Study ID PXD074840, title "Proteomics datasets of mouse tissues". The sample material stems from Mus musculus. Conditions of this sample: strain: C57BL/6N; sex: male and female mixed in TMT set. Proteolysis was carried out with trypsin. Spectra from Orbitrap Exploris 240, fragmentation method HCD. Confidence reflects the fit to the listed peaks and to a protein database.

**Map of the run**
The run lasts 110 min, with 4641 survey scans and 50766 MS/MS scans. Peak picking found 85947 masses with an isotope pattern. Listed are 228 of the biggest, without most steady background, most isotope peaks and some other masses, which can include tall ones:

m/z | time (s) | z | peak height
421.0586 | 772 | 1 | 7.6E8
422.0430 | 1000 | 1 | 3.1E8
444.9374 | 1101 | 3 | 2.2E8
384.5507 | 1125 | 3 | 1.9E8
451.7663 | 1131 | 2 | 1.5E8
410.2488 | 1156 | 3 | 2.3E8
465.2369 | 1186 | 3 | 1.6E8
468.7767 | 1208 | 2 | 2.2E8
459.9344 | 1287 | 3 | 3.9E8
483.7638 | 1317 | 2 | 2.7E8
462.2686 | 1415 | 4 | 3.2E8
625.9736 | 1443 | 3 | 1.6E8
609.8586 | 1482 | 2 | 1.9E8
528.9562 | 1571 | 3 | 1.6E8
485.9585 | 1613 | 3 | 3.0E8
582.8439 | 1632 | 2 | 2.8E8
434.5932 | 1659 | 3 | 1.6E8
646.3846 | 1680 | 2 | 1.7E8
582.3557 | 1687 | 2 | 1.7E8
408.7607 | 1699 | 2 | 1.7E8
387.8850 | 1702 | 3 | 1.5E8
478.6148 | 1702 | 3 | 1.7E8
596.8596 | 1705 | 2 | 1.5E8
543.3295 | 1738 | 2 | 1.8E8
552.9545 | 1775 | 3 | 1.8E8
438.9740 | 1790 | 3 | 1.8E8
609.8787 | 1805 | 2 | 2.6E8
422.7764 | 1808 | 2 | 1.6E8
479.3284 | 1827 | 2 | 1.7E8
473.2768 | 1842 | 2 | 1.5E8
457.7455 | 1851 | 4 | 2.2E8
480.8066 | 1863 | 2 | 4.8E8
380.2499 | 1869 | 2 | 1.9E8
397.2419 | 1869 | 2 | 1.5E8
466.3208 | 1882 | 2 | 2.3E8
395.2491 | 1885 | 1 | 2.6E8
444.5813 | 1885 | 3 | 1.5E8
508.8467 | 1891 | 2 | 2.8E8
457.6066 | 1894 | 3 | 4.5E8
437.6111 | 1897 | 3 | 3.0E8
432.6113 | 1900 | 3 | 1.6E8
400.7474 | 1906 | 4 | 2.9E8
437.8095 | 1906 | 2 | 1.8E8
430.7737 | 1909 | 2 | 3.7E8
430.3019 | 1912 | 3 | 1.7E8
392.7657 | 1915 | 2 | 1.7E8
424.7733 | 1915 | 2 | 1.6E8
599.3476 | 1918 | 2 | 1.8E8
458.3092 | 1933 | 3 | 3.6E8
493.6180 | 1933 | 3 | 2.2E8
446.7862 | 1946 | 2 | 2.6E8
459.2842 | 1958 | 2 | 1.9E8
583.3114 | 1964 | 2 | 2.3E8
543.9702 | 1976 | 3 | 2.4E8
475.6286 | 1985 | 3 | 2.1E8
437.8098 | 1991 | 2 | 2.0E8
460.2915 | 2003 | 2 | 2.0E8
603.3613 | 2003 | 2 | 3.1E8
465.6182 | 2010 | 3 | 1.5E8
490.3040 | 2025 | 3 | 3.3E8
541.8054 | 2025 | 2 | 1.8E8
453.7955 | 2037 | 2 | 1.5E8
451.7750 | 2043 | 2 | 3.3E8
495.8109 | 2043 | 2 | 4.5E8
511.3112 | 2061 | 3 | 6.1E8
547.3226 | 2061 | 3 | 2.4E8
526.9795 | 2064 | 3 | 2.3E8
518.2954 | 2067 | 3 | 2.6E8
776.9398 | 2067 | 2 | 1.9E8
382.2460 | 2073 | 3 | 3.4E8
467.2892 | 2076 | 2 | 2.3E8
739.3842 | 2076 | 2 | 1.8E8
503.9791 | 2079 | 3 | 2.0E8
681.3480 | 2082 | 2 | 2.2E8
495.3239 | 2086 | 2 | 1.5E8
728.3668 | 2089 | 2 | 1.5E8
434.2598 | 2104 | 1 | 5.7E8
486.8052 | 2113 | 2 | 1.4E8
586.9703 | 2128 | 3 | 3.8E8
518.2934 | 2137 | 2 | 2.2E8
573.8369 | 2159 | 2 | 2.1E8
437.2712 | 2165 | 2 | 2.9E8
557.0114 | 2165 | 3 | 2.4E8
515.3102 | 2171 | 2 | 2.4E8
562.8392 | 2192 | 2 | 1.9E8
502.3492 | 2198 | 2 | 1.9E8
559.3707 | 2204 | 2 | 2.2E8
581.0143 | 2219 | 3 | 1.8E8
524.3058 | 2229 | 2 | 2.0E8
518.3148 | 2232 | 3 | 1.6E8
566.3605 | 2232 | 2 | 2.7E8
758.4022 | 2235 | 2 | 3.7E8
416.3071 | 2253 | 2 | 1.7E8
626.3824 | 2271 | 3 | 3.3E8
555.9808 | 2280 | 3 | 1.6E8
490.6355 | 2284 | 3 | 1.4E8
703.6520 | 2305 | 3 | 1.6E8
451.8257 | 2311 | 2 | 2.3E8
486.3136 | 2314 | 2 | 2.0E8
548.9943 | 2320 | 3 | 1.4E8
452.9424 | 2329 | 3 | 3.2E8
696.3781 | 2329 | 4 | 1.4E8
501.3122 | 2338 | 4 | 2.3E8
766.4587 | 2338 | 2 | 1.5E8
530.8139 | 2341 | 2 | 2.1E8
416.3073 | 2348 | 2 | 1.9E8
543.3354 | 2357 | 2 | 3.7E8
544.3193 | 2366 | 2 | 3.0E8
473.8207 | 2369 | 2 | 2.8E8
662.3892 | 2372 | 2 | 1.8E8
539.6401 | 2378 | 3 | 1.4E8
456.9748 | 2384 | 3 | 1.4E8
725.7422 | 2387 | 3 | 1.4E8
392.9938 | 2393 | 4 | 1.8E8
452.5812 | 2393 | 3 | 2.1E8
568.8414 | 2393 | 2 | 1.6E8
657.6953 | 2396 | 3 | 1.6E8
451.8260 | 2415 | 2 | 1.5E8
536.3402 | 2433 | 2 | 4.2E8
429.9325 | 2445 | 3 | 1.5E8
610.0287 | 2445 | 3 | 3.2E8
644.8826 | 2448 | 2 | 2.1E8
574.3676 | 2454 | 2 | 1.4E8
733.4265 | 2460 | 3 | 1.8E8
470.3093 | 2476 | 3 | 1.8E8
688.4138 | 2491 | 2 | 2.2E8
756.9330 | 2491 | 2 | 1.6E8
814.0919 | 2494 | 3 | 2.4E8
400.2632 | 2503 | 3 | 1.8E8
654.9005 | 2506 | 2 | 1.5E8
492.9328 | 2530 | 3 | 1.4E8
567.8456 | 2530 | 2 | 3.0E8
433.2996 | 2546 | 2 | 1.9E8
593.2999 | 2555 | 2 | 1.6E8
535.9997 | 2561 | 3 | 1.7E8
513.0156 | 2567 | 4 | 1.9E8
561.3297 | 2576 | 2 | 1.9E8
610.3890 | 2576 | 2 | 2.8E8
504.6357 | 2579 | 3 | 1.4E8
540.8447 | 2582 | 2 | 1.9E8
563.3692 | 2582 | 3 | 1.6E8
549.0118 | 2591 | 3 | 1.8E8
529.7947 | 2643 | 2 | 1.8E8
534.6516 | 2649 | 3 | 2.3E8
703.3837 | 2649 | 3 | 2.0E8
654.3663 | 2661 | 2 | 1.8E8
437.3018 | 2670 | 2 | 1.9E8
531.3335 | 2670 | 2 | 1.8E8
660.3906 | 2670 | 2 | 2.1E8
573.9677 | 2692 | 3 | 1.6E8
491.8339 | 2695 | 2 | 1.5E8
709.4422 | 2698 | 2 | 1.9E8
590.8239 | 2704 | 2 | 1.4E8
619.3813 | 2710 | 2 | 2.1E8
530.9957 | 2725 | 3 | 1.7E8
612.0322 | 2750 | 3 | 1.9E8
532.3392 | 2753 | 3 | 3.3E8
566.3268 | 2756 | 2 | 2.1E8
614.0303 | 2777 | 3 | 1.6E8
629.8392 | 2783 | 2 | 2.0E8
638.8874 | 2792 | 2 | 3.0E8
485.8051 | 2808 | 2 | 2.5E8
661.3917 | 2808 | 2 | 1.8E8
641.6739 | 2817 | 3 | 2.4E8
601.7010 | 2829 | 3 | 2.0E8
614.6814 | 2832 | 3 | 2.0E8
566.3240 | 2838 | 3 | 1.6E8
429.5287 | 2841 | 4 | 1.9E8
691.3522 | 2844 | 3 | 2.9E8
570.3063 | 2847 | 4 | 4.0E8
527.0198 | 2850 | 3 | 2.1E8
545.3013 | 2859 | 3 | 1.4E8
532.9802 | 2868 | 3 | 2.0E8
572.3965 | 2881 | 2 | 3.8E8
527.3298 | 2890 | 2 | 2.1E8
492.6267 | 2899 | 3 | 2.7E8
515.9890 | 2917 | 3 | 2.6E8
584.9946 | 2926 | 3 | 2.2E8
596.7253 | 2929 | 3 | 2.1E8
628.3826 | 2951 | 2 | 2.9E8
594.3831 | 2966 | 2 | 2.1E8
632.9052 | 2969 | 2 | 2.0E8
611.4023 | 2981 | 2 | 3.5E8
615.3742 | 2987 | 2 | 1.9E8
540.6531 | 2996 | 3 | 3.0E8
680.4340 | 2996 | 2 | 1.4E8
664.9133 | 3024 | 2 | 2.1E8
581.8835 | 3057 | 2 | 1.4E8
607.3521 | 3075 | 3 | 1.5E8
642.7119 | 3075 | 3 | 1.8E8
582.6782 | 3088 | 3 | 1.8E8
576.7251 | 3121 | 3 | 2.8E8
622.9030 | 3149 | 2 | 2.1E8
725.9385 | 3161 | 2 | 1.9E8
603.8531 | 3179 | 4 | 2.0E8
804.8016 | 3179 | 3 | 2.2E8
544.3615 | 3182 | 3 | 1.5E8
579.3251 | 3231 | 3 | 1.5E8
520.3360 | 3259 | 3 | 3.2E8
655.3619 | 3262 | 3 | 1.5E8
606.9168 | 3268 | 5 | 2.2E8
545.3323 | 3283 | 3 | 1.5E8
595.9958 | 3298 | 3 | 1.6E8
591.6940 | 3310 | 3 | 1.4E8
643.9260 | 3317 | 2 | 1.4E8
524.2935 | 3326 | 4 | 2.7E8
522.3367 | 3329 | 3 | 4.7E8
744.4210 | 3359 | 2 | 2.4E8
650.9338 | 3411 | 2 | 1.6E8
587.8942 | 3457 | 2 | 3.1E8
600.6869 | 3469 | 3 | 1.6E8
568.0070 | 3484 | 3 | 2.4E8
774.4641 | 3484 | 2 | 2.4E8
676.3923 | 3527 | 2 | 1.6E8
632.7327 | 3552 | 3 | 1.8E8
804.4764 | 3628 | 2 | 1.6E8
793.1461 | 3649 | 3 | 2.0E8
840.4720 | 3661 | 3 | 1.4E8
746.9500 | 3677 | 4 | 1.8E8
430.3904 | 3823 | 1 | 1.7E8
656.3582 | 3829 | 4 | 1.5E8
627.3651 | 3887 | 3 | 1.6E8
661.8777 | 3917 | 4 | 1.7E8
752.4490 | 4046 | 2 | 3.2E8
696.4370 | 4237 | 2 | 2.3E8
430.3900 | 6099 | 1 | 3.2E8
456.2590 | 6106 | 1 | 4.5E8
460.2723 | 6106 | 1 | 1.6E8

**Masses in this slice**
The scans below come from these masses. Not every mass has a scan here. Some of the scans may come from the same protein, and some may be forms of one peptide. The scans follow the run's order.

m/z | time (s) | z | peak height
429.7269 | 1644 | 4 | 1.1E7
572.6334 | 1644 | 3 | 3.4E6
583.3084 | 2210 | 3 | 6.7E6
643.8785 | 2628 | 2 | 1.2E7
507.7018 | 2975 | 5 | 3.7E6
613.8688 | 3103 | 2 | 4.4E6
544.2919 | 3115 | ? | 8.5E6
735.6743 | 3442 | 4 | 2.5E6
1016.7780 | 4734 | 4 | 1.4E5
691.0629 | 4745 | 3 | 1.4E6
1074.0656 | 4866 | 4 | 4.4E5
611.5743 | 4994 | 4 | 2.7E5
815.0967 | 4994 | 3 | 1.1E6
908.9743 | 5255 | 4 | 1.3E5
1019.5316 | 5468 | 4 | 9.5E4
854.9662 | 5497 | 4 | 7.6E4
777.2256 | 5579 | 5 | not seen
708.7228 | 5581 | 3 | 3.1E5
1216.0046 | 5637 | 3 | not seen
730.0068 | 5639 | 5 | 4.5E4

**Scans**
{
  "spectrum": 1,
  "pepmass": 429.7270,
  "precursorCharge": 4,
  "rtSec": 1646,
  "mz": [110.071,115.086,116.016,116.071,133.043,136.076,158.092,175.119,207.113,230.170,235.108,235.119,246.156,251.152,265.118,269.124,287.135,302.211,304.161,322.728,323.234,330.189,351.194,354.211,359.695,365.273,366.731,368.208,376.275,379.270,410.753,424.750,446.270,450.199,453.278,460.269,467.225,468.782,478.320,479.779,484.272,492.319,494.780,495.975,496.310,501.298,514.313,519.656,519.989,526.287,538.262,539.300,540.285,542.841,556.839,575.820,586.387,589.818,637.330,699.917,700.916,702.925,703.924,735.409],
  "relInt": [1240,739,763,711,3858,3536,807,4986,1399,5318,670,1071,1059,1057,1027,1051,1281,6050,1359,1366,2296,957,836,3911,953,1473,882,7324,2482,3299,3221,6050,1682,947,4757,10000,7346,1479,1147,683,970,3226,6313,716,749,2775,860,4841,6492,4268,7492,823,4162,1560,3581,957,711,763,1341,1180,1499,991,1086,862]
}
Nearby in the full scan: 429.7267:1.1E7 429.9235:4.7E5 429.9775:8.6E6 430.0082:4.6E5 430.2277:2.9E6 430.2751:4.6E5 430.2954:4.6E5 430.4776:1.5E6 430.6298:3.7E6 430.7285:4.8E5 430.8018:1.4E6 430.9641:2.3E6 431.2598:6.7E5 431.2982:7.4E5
Candidates:
1. (tmt)-RDPHLAC(cam)VAYER (prob. 99%)
From: Clathrin heavy chain 1 (Cltc, Q68FD5)
Assigned peaks:
460.269: b(6) 2+
538.262: y(4)
467.225: y(3)
368.208: b(4) 2+
424.750: b(5) 2+
230.170: whole tag
175.119: y(1)
540.285: b(7) 2+
133.043: imm C(cam)
136.076: imm Y
501.298: b(2)
207.113: int. AY-CO
304.161: y(2)
637.330: y(5)
287.135: y(2)-NH3
110.071: imm H
235.119: int. PH
251.152: b(2) 2+
484.272: b(2)-NH3
359.695: b(4)-NH3 2+
450.199: y(3)-NH3
735.409: b(4)
158.092: y(1)-NH3
589.818: b(8) 2+
235.108: int. AY

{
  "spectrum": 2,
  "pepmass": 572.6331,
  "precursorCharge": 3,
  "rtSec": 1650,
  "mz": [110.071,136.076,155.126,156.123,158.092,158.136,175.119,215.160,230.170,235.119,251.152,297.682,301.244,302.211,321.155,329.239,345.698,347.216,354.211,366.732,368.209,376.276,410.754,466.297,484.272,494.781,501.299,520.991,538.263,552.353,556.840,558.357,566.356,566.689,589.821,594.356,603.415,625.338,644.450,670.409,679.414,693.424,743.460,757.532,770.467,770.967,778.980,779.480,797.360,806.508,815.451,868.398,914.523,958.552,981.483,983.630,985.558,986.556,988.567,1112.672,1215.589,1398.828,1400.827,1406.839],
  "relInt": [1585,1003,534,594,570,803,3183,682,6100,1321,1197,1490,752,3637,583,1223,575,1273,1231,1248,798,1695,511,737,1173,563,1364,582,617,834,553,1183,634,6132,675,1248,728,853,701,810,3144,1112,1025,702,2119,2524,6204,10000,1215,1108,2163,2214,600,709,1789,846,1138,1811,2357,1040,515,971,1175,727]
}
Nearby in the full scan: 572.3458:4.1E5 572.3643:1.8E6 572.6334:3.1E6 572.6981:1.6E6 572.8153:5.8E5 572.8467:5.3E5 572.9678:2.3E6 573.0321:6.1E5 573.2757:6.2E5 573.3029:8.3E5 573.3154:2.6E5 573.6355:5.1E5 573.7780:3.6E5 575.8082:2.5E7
Same neutral mass as scan 1, at another charge and at about the same time. The peaks in common include that scan's b(2), b(2) 2+, b(4) 2+, b(8) 2+, y(1) and y(4).
Candidates:
1. (tmt)-RDPHLAC(cam)VAYER (prob. 99%)
From: Clathrin heavy chain 1 (Cltc, Q68FD5)
Assigned peaks:
230.170: whole tag
175.119: y(1)
868.398: y(7)
981.483: y(8)
110.071: imm H
501.299: b(2)
797.360: y(6)
251.152: b(2) 2+
484.272: b(2)-NH3
136.076: imm Y
625.338: b(9) 2+
368.209: b(4) 2+
589.821: b(8) 2+
538.263: y(4)
158.092: y(1)-NH3
1215.589: y(10)

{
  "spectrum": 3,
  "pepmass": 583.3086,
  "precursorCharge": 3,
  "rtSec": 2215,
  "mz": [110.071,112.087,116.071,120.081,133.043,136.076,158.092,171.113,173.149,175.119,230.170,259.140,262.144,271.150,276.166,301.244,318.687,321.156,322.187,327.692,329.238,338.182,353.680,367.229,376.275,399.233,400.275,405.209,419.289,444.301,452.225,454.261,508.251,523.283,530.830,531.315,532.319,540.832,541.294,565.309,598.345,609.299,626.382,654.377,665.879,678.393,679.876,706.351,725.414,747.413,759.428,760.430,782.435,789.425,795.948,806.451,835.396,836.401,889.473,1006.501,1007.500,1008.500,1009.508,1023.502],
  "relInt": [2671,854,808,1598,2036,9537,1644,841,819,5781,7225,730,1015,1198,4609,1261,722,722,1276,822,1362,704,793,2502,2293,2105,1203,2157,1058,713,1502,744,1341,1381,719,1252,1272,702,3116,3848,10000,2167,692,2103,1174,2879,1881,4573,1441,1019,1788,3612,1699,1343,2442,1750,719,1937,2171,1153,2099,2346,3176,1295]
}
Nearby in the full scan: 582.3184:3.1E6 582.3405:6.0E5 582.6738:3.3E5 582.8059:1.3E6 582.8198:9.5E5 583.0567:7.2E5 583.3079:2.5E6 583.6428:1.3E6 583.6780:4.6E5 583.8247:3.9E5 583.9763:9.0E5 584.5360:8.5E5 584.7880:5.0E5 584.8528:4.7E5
Candidates:
1. (tmt)-HSSLAGC(cam)QIINYR (prob. 99%)
From: Clathrin heavy chain 1 (Cltc, Q68FD5)
Assigned peaks:
136.076: imm Y
230.170: whole tag
175.119: y(1)
565.309: y(4)
541.294: b(3)
678.393: y(5)
110.071: imm H
367.229: b(1)
654.377: b(4)
133.043: imm C(cam)
806.451: y(6)
782.435: b(6)
158.092: y(1)-NH3
452.225: y(3)
725.414: b(5)
523.283: b(3)-H2O
789.425: y(6)-NH3
1023.502: y(8)
271.150: b(3) 2+
262.144: b(3)-H2O 2+
112.087: imm R-NH3
327.692: b(4) 2+
454.261: b(2)
318.687: b(4)-H2O 2+
321.156: y(2)-NH3
338.182: y(2)
626.382: a(4)

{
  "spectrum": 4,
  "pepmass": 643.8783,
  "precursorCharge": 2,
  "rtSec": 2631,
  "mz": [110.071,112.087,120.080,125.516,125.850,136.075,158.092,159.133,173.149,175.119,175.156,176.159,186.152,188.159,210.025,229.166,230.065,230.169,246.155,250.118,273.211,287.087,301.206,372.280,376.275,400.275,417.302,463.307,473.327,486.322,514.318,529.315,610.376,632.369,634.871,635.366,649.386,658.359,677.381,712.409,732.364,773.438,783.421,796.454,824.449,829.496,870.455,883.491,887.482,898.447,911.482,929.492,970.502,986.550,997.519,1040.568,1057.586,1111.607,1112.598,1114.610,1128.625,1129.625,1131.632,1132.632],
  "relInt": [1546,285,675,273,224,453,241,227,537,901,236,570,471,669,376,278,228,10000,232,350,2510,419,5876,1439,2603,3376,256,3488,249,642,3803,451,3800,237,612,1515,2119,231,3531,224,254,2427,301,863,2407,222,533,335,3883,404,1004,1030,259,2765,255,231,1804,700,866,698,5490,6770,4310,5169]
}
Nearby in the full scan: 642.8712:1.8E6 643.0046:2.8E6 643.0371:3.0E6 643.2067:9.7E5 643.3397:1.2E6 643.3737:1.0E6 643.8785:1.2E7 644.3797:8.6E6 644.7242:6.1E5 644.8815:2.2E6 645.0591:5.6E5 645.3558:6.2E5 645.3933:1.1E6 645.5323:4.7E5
Candidates:
1. (tmt)-AVNYFSK(tmt) (prob. 99%)
From: Clathrin heavy chain 1 (Cltc, Q68FD5)
Assigned peaks:
230.169: whole tag
301.206: b(1)
887.482: y(5)
514.318: b(3)
610.376: y(3)
677.381: b(4)
463.307: y(2)
400.275: b(2)
986.550: y(6)
376.275: y(1)
273.211: a(1)
773.438: y(4)
824.449: b(5)
649.386: a(4)
635.366: parent-NH3 2+
372.280: a(2)
911.482: b(6)
796.454: a(5)
120.080: imm F
486.322: a(3)
634.871: parent-H2O 2+
870.455: y(5)-NH3
136.075: imm Y
883.491: a(6)

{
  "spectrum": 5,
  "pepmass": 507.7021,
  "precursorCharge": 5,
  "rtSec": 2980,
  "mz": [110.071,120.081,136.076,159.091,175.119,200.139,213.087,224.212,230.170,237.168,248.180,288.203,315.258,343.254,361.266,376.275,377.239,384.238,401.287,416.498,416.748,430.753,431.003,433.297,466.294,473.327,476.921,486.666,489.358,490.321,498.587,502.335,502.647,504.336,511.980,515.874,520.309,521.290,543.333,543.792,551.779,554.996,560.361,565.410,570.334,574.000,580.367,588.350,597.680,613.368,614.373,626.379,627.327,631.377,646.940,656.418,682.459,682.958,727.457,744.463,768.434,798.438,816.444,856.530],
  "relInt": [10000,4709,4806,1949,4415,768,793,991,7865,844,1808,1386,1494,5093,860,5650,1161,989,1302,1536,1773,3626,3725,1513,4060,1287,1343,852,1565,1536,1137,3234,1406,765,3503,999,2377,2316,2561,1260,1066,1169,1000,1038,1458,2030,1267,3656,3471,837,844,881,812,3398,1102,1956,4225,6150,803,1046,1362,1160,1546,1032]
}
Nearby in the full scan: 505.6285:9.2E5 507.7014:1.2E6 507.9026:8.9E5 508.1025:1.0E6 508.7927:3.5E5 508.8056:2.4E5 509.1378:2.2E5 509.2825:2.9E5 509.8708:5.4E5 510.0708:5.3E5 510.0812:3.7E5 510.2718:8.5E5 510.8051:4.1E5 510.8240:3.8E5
Candidates:
1. (tmt)-SALGRPLDK(tmt)HEGALETLLR (prob. 99%)
From: Programmed cell death 6-interacting protein (Pdcd6ip, Q9WU78)
Assigned peaks:
110.071: imm H
230.170: whole tag
175.119: y(1)
466.294: b(9) 3+
511.980: b(10) 3+
597.680: b(13) 3+
631.377: y(5)
502.335: y(4)
520.309: b(8) 2+
574.000: b(12) 3+
288.203: y(2)
401.287: y(3)
473.327: a(3)
554.996: b(11) 3+
744.463: y(6)
613.368: y(5)-H2O

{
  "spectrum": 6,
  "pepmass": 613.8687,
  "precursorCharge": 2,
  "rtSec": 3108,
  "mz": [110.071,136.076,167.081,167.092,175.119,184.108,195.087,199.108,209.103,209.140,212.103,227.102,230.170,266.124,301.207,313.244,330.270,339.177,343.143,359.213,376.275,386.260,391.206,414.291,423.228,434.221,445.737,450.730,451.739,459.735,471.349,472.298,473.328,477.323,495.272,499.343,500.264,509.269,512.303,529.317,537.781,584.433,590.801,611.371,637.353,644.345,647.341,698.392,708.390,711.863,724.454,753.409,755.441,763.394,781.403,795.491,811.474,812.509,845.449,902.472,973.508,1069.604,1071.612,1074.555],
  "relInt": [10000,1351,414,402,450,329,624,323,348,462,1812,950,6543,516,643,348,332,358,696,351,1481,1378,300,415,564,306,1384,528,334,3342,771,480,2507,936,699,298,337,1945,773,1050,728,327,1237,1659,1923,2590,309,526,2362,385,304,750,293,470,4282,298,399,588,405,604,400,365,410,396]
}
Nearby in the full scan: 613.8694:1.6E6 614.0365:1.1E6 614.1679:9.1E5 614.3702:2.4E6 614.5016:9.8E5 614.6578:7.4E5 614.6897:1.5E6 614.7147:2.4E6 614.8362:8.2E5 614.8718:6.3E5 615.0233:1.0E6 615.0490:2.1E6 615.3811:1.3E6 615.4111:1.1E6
Candidates:
1. (tmt)-ELPELLQR (prob. 90%)
From: Programmed cell death 6-interacting protein (Pdcd6ip, Q9WU78)
Assigned peaks:
230.170: whole tag
698.392: b(4)
472.298: b(2)
175.119: y(1)
811.474: b(5)
359.213: b(1)
755.441: y(6)

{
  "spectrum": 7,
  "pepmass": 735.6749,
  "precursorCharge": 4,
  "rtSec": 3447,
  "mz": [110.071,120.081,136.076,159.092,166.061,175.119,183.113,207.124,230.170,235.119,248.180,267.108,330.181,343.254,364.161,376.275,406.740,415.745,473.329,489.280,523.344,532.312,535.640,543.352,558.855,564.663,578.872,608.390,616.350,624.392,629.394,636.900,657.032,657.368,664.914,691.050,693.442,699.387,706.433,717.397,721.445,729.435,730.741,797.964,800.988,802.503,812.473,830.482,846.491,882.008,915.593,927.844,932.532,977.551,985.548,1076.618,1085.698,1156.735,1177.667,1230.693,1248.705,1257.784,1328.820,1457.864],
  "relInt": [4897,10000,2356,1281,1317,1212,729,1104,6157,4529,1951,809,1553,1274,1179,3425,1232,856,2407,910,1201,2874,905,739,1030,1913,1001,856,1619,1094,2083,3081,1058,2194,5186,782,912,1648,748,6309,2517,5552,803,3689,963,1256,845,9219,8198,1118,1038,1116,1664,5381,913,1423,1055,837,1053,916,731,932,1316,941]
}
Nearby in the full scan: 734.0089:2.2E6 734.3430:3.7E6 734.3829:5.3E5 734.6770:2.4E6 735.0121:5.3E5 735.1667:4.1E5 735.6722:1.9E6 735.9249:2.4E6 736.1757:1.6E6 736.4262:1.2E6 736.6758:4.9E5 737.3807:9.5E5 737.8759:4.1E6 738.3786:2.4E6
Candidates:
1. (tmt)-ISGETIFVTAPHEATAGIIGVNRK(tmt) (prob. 99%)
From: Clathrin heavy chain 1 (Cltc, Q68FD5)
Assigned peaks:
120.081: imm F
830.482: b(6)
846.491: y(14) 2+
717.397: b(5)
230.170: whole tag
729.435: y(12) 2+
977.551: b(7)
664.914: y(11) 2+
110.071: imm H
235.119: int. PH
797.964: y(13) 2+
376.275: y(1)
532.312: y(13) 3+
629.394: y(10) 2+
564.663: y(14) 3+
932.532: y(16) 2+
699.387: b(5)-H2O
616.350: b(4)
1076.618: b(8)
1328.820: y(11)
343.254: b(1)
802.503: y(5)
364.161: int. PHE
882.008: y(15) 2+
207.124: int. PH-CO
1085.698: y(8)
1177.667: b(9)
915.593: y(6)
578.872: y(9) 2+
1457.864: y(12)
1257.784: y(10)
1230.693: b(10)-H2O
812.473: b(6)-H2O
1156.735: y(9)
267.108: int. HE
543.352: y(8) 2+
1248.705: b(10)

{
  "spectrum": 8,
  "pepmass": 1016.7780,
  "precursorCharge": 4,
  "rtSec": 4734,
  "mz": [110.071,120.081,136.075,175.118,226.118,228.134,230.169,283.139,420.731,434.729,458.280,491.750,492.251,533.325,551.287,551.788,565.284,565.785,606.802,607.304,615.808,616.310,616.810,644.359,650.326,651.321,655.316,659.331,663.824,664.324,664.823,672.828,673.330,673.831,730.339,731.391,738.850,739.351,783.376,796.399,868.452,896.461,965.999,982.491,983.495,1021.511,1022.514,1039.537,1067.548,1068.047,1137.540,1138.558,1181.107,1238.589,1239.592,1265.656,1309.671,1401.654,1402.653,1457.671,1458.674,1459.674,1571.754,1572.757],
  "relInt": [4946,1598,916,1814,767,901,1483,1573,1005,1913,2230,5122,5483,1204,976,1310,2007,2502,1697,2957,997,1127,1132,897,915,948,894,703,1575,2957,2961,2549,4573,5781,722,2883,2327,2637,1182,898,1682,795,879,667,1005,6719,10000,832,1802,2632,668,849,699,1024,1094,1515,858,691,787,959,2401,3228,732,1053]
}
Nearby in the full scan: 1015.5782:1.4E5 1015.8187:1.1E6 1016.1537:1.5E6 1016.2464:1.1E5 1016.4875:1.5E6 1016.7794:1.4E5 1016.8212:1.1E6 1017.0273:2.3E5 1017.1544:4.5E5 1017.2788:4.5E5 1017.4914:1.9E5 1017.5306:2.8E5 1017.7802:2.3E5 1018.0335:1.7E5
Candidates:
1. FQEHLQLQNLGINPANIGFSTLTMESDK(tmt)FIC(cam)IR (prob. 90%)
From: Clathrin heavy chain 1 (Cltc, Q68FD5)
Assigned peaks:
110.071: imm H
1068.047: b(19) 2+
175.118: y(1)
1067.548: y(16) 2+
120.081: imm F
230.169: whole tag
533.325: y(6) 2+
783.376: b(6)
655.316: b(5)
965.999: b(17) 2+
1138.558: b(9)
896.461: b(7)
1181.107: y(18) 2+

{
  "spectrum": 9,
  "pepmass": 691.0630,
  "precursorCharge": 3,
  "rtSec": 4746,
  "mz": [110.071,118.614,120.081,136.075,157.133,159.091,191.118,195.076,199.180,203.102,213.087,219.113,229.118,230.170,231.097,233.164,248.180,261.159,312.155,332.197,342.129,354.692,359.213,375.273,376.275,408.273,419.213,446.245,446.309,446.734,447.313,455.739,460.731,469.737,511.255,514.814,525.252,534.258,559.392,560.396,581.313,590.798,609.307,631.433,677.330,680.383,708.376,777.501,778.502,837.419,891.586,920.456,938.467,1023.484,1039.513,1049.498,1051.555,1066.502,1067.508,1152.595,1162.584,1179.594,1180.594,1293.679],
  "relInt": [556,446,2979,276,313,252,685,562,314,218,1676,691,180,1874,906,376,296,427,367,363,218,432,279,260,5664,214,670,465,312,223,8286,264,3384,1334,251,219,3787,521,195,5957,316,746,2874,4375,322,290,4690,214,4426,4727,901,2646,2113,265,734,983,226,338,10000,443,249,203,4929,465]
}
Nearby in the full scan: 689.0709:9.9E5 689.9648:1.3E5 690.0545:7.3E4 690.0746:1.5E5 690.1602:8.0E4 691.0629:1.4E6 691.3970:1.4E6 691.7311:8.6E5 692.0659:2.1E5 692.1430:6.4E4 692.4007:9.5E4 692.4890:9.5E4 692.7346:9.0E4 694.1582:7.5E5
Candidates:
1. (tmt)-ESYVETELIFALAK(tmt) (prob. 99%)
From: Clathrin heavy chain 1 (Cltc, Q68FD5)
Assigned peaks:
1067.508: b(7)
447.313: y(2)
560.396: y(3)
376.275: y(1)
1180.594: b(8)
837.419: b(5)
708.376: b(4)
778.502: y(5)
631.433: y(4)
120.081: imm F
609.307: b(3)
920.456: b(6)-H2O
938.467: b(6)
230.170: whole tag
213.087: int. ET-H2O
1049.498: b(7)-H2O
231.097: int. ET
891.586: y(6)
1039.513: a(7)
219.113: int. FA
191.118: int. FA-CO
446.245: b(2)
1293.679: b(9)
1152.595: a(8)
261.159: int. IF
233.164: int. IF-CO
332.197: int. IFA
581.313: a(3)
680.383: a(4)
359.213: b(1)
136.075: imm Y
1162.584: b(8)-H2O
203.102: int. ET-CO
229.118: int. VE

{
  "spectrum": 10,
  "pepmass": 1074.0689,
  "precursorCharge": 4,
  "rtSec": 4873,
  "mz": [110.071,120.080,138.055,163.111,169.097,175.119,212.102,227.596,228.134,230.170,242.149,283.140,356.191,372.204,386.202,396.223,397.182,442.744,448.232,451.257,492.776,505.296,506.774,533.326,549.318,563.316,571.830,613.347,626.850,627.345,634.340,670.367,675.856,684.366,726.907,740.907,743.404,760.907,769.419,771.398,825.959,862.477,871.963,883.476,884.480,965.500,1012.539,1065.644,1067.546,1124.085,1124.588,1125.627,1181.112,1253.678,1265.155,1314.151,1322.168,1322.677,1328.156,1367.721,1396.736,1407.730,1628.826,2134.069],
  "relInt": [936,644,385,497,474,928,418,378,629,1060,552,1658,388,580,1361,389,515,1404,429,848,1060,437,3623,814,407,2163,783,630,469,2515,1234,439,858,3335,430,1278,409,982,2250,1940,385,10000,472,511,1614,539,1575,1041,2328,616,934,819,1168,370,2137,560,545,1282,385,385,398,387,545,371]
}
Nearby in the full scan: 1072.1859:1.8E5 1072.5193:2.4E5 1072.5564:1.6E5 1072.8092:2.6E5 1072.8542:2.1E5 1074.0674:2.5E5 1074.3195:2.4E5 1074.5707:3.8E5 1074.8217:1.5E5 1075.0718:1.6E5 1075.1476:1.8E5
Against scan 8, this peptide measures about 229.16 Da heavier. Shared peaks include scan 8's y(1), y(6) 2+, y(16) 2+ and y(18) 2+. Moved by the same mass: scan 8's b(5) to 884.480, b(6) to 1012.539, b(7) to 1125.627, b(9) to 1367.721.
Candidates:
1. (tmt)-FQEHLQLQNLGINPANIGFSTLTMESDK(tmt)FIC(cam)IR (prob. 99%)
From: Clathrin heavy chain 1 (Cltc, Q68FD5)
Assigned peaks:
506.774: b(6) 2+
684.366: b(9) 2+
627.345: b(8) 2+
1067.546: y(16) 2+
769.419: b(11) 2+
563.316: b(7) 2+
1265.155: y(20) 2+
771.398: b(4)
283.140: int. NPA
884.480: b(5)
1012.539: b(6)
442.744: b(5) 2+
386.202: b(4) 2+
1322.677: y(21) 2+ 13C
740.907: b(10) 2+
634.340: b(3)
1181.112: y(18) 2+
230.170: whole tag
1065.644: y(6)
760.907: b(11)-NH3 2+
110.071: imm H
1124.588: y(17) 2+ 13C
175.119: y(1)
675.856: b(9)-NH3 2+
1125.627: b(7)
533.326: y(6) 2+
120.080: imm F
228.134: int. NL
1124.085: y(17) 2+
242.149: int. LQ
1322.168: y(21) 2+
1628.826: y(11)
965.500: y(14) 2+
397.182: int. NPAN
169.097: int. PA
505.296: b(2)
448.232: y(3)
212.102: int. NP
743.404: a(4)
1396.736: y(9)
396.223: int. INPA
356.191: int. LQN
1367.721: b(9)
825.959: b(12) 2+
2134.069: y(16)
1253.678: b(8)

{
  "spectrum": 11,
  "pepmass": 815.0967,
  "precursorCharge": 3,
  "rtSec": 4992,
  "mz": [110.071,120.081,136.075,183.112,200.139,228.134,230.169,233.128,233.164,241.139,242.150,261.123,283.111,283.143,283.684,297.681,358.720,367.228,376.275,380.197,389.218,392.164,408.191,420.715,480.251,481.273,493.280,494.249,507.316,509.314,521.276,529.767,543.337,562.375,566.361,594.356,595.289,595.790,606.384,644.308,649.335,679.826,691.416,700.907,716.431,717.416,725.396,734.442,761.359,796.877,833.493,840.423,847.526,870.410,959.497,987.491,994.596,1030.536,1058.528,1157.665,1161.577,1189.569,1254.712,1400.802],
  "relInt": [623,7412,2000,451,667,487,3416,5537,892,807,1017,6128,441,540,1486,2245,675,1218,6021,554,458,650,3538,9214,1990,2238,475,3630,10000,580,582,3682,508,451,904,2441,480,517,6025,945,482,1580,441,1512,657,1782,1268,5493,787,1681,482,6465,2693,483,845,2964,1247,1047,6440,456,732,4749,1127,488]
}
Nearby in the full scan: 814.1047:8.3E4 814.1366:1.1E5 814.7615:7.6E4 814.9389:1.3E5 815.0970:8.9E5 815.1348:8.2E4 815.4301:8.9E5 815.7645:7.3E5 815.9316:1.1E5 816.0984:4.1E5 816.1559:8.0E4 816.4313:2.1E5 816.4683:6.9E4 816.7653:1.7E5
Candidates:
1. (tmt)-HNIMDFAMPYFIQVMK(tmt) (prob. 99%)
From: Clathrin heavy chain 1 (Cltc, Q68FD5)
Assigned peaks:
507.316: y(2)
420.715: b(5) 2+
120.081: imm F
840.423: b(5)
1058.528: b(7)
261.123: int. PY
606.384: y(3)
376.275: y(1)
233.128: int. PY-CO
734.442: y(4)
1189.569: b(8)
529.767: b(7) 2+
494.249: b(6) 2+
408.191: int. PYF
230.169: whole tag
987.491: b(6)
847.526: y(5)
594.356: b(3)
297.681: b(3) 2+
481.273: b(2)
136.075: imm Y
717.416: y(4)-NH3
725.396: b(4)
994.596: y(6)
367.228: b(1)
1254.712: y(8)
1030.536: a(7)
242.150: int. IQ
566.361: a(3)
959.497: a(6)
241.139: b(2) 2+
1161.577: a(8)
200.139: int. NI-CO
716.431: y(4)-H2O
392.164: int. MPY
110.071: imm H
521.276: int. PYFI
595.790: b(8) 2+ 13C
228.134: int. NI
649.335: int. PYFIQ
595.289: b(8) 2+
389.218: int. FIQ
1157.665: y(7)

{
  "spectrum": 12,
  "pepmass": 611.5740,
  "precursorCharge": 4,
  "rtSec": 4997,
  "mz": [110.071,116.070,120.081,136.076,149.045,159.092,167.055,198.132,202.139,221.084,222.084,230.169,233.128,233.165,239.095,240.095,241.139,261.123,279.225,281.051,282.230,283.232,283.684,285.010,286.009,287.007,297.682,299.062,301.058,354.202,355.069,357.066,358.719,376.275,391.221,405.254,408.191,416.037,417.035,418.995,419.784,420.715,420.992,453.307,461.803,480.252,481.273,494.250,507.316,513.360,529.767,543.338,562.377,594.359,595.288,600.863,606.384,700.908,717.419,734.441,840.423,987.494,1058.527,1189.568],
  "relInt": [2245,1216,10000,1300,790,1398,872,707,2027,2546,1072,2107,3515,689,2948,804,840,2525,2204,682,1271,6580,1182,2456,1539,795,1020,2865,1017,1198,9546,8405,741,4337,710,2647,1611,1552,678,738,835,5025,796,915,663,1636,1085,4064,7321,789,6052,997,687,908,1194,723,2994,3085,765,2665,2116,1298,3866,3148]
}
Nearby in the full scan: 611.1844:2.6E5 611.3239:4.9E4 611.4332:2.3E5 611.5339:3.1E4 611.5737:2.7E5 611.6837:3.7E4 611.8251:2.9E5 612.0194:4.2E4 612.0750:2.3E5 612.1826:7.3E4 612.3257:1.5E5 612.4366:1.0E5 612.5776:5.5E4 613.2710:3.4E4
The same neutral mass as scan 11, at another charge and at about the same time. Recurring here: that scan's b(7), b(7) 2+, b(8), b(8) 2+, y(1), y(2), y(3) and y(4).
Candidates:
1. (tmt)-HNIMDFAMPYFIQVMK(tmt) (prob. 99%)
From: Clathrin heavy chain 1 (Cltc, Q68FD5)
Assigned peaks:
120.081: imm F
507.316: y(2)
529.767: b(7) 2+
420.715: b(5) 2+
376.275: y(1)
494.250: b(6) 2+
1058.527: b(7)
233.128: int. PY-CO
1189.568: b(8)
606.384: y(3)
734.441: y(4)
261.123: int. PY
110.071: imm H
840.423: b(5)
230.169: whole tag
408.191: int. PYF
136.076: imm Y
987.494: b(6)
595.288: b(8) 2+
481.273: b(2)
297.682: b(3) 2+
594.359: b(3)
241.139: b(2) 2+
717.419: y(4)-NH3

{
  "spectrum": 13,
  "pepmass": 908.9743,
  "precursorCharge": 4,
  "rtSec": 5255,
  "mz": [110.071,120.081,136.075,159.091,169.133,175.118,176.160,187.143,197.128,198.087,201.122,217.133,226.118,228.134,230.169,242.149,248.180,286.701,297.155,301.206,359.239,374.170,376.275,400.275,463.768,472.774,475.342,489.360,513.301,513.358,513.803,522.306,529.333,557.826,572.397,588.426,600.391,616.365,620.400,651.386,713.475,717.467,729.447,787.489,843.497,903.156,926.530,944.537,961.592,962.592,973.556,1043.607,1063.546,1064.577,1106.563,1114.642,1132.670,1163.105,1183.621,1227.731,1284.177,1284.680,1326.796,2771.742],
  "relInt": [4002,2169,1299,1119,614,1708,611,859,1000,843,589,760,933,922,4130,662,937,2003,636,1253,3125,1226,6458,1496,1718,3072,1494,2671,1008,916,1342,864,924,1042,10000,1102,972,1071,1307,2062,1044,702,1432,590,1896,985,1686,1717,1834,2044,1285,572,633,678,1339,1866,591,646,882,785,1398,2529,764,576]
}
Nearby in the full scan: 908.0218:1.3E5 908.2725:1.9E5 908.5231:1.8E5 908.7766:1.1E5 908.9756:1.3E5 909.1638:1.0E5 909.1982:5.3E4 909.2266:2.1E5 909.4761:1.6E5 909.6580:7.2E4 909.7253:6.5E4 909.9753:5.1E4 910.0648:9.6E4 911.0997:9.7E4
Candidates:
1. (tmt)-WISLNTVALVTDNAVYHWSMEGESQPVK(tmt) (prob. 99%)
From: Clathrin heavy chain 1 (Cltc, Q68FD5)
Assigned peaks:
572.397: y(3)
376.275: y(1)
230.169: whole tag
110.071: imm H
286.701: y(3) 2+
843.497: b(5)
1114.642: b(8)
944.537: b(6)
926.530: b(6)-H2O
475.342: y(2)
729.447: b(4)
136.075: imm Y
973.556: y(7)
159.091: imm W
616.365: b(3)
197.128: int. PV
226.118: int. QP
529.333: b(2)
228.134: int. LN
1227.731: b(9)
1326.796: b(10)
169.133: int. PV-CO
787.489: y(5)
201.122: int. IS
1043.607: b(7)

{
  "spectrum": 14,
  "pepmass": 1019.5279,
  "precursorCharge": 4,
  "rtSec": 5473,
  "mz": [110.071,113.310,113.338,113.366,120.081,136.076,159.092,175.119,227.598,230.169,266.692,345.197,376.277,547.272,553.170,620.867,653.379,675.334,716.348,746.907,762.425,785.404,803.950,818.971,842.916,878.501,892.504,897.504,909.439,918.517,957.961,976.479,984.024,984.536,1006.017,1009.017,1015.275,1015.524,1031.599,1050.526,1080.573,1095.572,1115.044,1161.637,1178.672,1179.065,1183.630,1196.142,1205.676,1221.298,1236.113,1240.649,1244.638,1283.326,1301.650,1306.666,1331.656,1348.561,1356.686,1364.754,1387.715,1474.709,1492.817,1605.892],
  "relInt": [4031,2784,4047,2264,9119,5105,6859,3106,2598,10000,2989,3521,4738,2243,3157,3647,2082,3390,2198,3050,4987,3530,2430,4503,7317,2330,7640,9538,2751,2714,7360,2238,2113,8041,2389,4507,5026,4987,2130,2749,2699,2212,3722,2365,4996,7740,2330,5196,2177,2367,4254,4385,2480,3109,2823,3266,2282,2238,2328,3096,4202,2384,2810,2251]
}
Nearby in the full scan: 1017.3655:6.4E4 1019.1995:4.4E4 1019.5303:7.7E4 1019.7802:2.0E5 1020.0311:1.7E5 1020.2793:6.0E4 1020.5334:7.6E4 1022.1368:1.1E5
Candidates:
1. (tmt)-DAMQYASESK(tmt)DTELAEELLQWFLQEEK(tmt)R (prob. 99%)
From: Clathrin heavy chain 1 (Cltc, Q68FD5)
Assigned peaks:
230.169: whole tag
120.081: imm F
1179.065: b(17) 2+
957.961: b(13) 2+
842.916: b(11) 2+
159.092: imm W
1196.142: y(17) 2+
136.076: imm Y
1015.275: parent-NH3 4+
1178.672: y(7)
1015.524: parent-NH3 4+ 13C
785.404: b(10) 2+
345.197: b(1)
675.334: b(4)
175.119: y(1)
1364.754: y(8)
746.907: y(9) 2+
266.692: y(2) 2+
1492.817: y(9)
909.439: b(6)
918.517: y(5)
1244.638: y(18)-H2O 2+
1161.637: y(7)-NH3
1605.892: y(10)
547.272: b(3)
1031.599: y(6)

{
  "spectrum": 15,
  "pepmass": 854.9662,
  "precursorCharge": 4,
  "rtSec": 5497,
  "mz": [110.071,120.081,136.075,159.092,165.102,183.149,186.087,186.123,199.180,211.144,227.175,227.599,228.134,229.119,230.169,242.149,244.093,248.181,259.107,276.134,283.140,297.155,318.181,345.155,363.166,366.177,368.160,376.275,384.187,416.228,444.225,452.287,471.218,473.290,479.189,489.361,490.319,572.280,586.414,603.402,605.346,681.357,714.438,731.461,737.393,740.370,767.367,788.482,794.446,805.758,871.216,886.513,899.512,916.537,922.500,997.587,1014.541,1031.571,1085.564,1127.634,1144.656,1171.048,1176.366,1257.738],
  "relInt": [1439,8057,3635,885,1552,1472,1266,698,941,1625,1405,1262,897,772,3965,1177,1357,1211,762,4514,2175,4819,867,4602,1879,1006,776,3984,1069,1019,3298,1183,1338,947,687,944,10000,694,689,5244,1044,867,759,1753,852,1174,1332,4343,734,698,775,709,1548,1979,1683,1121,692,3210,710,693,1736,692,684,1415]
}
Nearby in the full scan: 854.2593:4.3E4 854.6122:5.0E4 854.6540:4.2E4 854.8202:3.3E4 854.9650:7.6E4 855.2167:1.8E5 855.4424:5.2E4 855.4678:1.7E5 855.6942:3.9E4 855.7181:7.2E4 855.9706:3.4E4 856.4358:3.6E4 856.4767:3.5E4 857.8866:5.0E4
Candidates:
1. FQSVPAQPGQTSPLLQYFGILLDQGQLNK(tmt) (prob. 90%)
From: Clathrin heavy chain 1 (Cltc, Q68FD5)
Assigned peaks:
490.319: y(2)
120.081: imm F
603.402: y(3)
297.155: int. PAQ
345.155: b(3)-H2O
276.134: b(2)
788.482: y(5)
376.275: y(1)
230.169: whole tag
136.075: imm Y
444.225: b(4)-H2O
1031.571: y(7)
283.140: int. QPG
916.537: y(6)
363.166: b(3)
731.461: y(4)
1144.656: y(8)
211.144: int. PL
899.512: y(6)-NH3
183.149: int. PL-CO
1257.738: y(9)
227.175: int. LL
244.093: int. DQ
471.218: int. PGQTS
186.087: int. GQ
452.287: int. PLLQ
242.149: int. LQ
740.370: b(7)-H2O
384.187: int. PGQT
473.290: y(2)-NH3
199.180: int. LL-CO
228.134: int. LN
318.181: int. FGI
368.160: int. YFG
229.119: int. LD
259.107: b(2)-NH3
1127.634: y(8)-NH3
1014.541: y(7)-NH3

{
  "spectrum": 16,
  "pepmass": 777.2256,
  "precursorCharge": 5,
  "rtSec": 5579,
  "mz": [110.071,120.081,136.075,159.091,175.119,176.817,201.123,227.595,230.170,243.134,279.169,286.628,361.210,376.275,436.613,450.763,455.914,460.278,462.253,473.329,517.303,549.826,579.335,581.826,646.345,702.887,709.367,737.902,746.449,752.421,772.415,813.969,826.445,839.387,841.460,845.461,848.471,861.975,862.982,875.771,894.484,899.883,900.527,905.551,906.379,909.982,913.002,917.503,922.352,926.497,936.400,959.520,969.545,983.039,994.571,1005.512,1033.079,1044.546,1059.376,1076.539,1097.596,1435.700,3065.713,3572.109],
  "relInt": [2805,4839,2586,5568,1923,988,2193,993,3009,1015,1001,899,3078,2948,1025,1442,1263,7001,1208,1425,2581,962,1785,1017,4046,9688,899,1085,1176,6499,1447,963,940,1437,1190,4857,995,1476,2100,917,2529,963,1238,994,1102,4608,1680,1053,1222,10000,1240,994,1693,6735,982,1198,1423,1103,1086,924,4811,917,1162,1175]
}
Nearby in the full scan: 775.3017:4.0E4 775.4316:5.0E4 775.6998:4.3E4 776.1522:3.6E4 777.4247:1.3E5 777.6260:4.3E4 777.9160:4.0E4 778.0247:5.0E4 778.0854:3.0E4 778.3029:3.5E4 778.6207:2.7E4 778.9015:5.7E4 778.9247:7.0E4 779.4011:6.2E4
Candidates:
1. (tmt)-MVPPVFIPRPETEELVEWVLEEVAQRPHAVR (prob. 99%)
From: MTRF1L release factor glutamine methyltransferase (Hemk1, Q921L7)
Assigned peaks:
926.497: b(14) 2+
702.887: y(12) 2+
460.278: b(2)
983.039: b(15) 2+
752.421: y(13) 2+
159.091: imm W
845.461: y(14) 2+
120.081: imm F
909.982: y(15) 2+
646.345: y(11) 2+
361.210: b(1)
230.170: whole tag
110.071: imm H
517.303: y(9) 2+
175.119: y(1)
579.335: y(5)
861.975: b(13) 2+
900.527: b(6)
462.253: int. RPHA
917.503: y(8)-NH3
581.826: y(10) 2+
243.134: int. EL
959.520: y(16) 2+

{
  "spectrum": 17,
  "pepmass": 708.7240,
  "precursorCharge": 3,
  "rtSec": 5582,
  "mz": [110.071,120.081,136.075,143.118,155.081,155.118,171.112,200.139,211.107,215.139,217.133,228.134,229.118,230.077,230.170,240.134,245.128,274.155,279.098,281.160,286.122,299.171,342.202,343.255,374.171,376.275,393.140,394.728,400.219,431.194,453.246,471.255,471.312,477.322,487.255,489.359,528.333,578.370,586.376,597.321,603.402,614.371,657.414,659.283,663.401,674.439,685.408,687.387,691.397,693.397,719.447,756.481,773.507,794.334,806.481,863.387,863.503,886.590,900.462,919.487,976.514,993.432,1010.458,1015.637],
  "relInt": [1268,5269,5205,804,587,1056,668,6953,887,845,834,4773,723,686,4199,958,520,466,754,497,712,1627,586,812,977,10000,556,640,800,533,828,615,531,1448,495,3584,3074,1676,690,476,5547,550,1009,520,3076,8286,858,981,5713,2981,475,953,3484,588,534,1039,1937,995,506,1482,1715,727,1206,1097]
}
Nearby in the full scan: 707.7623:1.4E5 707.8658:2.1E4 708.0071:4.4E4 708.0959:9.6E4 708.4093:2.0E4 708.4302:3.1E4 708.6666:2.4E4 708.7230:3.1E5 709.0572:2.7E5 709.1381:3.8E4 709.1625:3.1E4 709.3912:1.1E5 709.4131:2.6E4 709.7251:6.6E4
Candidates:
1. NLATAYDNFVELVANLK(tmt) (prob. 99%)
From: Programmed cell death 6-interacting protein (Pdcd6ip, Q9WU78)
Assigned peaks:
376.275: y(1)
674.439: y(4)
200.139: a(2)
603.402: y(3)
120.081: imm F
136.075: imm Y
228.134: b(2)
230.170: whole tag
489.359: y(2)
773.507: y(5)
299.171: b(3)
1010.458: b(9)
1015.637: y(7)
863.387: b(8)
657.414: y(4)-NH3
886.590: y(6)
756.481: y(5)-NH3
211.107: b(2)-NH3
453.246: b(5)-H2O
143.118: int. VA-CO
400.219: b(4)
279.098: int. YD
993.432: b(9)-NH3
229.118: int. VE
586.376: y(3)-NH3
230.077: int. DN
171.112: int. VA
471.255: b(5)
342.202: int. VEL
393.140: int. YDN
281.160: b(3)-H2O

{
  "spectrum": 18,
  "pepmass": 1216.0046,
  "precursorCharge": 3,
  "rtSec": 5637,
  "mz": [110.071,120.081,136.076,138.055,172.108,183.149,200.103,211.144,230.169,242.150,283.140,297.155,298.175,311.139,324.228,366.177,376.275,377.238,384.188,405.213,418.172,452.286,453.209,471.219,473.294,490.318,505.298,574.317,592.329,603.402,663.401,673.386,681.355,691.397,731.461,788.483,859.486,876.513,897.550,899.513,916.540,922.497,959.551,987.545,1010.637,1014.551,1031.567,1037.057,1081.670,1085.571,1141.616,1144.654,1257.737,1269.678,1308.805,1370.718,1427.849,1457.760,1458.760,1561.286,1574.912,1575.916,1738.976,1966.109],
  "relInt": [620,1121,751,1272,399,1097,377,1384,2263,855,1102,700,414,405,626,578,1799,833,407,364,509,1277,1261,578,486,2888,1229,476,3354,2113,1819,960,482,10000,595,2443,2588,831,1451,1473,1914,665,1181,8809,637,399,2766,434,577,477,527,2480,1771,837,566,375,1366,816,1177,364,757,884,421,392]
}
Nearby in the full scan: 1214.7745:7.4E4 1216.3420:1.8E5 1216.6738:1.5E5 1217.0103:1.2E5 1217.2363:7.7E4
Relative to scan 15, this peptide measures about 229.16 Da heavier. The peaks in common include scan 15's y(2), y(3), y(4), y(5), y(6), y(7), y(8) and y(9). Moved by the same mass: scan 15's b(2) to 505.298, b(3) to 592.329.
Candidates:
1. (tmt)-FQSVPAQPGQTSPLLQYFGILLDQGQLNK(tmt) (prob. 99%)
From: Clathrin heavy chain 1 (Cltc, Q68FD5)
Assigned peaks:
691.397: b(4)
987.545: b(7)
592.329: b(3)
490.318: y(2)
1031.567: y(7)
859.486: b(6)
1144.654: y(8)
788.483: y(5)
230.169: whole tag
603.402: y(3)
916.540: y(6)
663.401: a(4)
376.275: y(1)
1257.737: y(9)
899.513: y(6)-NH3
211.144: int. PL
1427.849: y(11)
452.286: int. PLLQ
505.298: b(2)
959.551: a(7)
1458.760: b(12) 13C
120.081: imm F
283.140: int. QPG
183.149: int. PL-CO
673.386: b(4)-H2O
1575.916: y(12) 13C
242.150: int. LQ
1269.678: b(10)
377.238: b(1)
1457.760: b(12)
1574.912: y(12)
136.076: imm Y
297.155: int. PAQ
324.228: int. PLL
731.461: y(4)
471.219: int. PGQTS
1141.616: b(9)
473.294: y(2)-NH3
574.317: b(3)-H2O
298.175: int. SPL
384.188: int. PGQT
311.139: int. YF
172.108: int. AQ-CO
200.103: int. AQ
1370.718: b(11)
405.213: int. LQY

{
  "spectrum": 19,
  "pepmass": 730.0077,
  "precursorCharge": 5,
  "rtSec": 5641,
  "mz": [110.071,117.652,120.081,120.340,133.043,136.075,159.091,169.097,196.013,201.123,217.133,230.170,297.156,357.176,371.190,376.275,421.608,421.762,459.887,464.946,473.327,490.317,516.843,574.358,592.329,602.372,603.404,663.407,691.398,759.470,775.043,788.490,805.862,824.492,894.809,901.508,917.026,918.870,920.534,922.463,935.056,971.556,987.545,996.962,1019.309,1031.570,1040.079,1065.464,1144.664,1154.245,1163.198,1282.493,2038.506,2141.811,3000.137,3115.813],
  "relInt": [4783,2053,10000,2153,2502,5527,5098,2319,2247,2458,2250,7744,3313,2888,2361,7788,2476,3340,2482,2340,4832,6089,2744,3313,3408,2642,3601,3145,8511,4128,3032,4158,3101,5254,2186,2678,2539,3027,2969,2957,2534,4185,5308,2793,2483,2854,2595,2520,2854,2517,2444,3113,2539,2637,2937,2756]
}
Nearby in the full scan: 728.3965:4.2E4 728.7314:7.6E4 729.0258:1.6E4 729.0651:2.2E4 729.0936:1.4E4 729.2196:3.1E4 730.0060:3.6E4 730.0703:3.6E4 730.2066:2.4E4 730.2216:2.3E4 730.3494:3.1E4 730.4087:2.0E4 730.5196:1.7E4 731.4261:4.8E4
The same neutral mass as scan 18, at another charge and at about the same time. The peaks in common include scan 18's b(4), b(7), y(1), y(2), y(3), y(5), y(7) and y(8).
Candidates:
1. (tmt)-FQSVPAQPGQTSPLLQYFGILLDQGQLNK(tmt) (prob. 90%)
From: Clathrin heavy chain 1 (Cltc, Q68FD5)
Assigned peaks:
120.081: imm F
691.398: b(4)
376.275: y(1)
230.170: whole tag
490.317: y(2)
136.075: imm Y
987.545: b(7)
788.490: y(5)
603.404: y(3)
592.329: b(3)
297.156: int. PAQ
663.407: a(4)
357.176: int. LDQ
1031.570: y(7)
1144.664: y(8)

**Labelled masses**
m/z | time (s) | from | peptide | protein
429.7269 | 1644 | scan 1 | (tmt)-RDPHLAC(cam)VAYER | Cltc
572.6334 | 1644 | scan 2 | (tmt)-RDPHLAC(cam)VAYER | Cltc
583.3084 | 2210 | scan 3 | (tmt)-HSSLAGC(cam)QIINYR | Cltc
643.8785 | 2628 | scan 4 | (tmt)-AVNYFSK(tmt) | Cltc
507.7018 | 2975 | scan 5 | (tmt)-SALGRPLDK(tmt)HEGALETLLR | Pdcd6ip
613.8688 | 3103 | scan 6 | (tmt)-ELPELLQR | Pdcd6ip
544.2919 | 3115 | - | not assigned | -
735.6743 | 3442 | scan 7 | (tmt)-ISGETIFVTAPHEATAGIIGVNRK(tmt) | Cltc
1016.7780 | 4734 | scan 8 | FQEHLQLQNLGINPANIGFSTLTMESDK(tmt)FIC(cam)IR | Cltc
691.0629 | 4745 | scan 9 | (tmt)-ESYVETELIFALAK(tmt) | Cltc
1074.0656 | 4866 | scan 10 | (tmt)-FQEHLQLQNLGINPANIGFSTLTMESDK(tmt)FIC(cam)IR | Cltc
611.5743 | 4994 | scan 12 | (tmt)-HNIMDFAMPYFIQVMK(tmt) | Cltc
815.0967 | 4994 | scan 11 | (tmt)-HNIMDFAMPYFIQVMK(tmt) | Cltc
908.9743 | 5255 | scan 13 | (tmt)-WISLNTVALVTDNAVYHWSMEGESQPVK(tmt) | Cltc
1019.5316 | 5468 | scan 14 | (tmt)-DAMQYASESK(tmt)DTELAEELLQWFLQEEK(tmt)R | Cltc
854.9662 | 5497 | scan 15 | FQSVPAQPGQTSPLLQYFGILLDQGQLNK(tmt) | Cltc
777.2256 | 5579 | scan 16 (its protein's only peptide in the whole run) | (tmt)-MVPPVFIPRPETEELVEWVLEEVAQRPHAVR | Hemk1 (rests on one peptide)
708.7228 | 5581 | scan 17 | NLATAYDNFVELVANLK(tmt) | Pdcd6ip
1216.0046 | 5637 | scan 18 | (tmt)-FQSVPAQPGQTSPLLQYFGILLDQGQLNK(tmt) | Cltc
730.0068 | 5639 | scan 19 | (tmt)-FQSVPAQPGQTSPLLQYFGILLDQGQLNK(tmt) | Cltc

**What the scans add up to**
- Scans 1, 2, 3, 4, 7, 8, 9, 10, 11, 12, 13, 14, 15, 18 and 19: 10 peptides of Clathrin heavy chain 1 (Cltc, Q68FD5). These scans cover residues 9-41, 113-140, 145-157, 298-321, 401-429, 912-923, 1166-1179, 1435-1441, 1536-1563 and 1589-1604 of its 1675 residues.
- Scans 5, 6 and 17: 3 peptides of Programmed cell death 6-interacting protein (Pdcd6ip, Q9WU78). These scans cover residues 52-70, 439-446 and 655-671 of its 869 residues.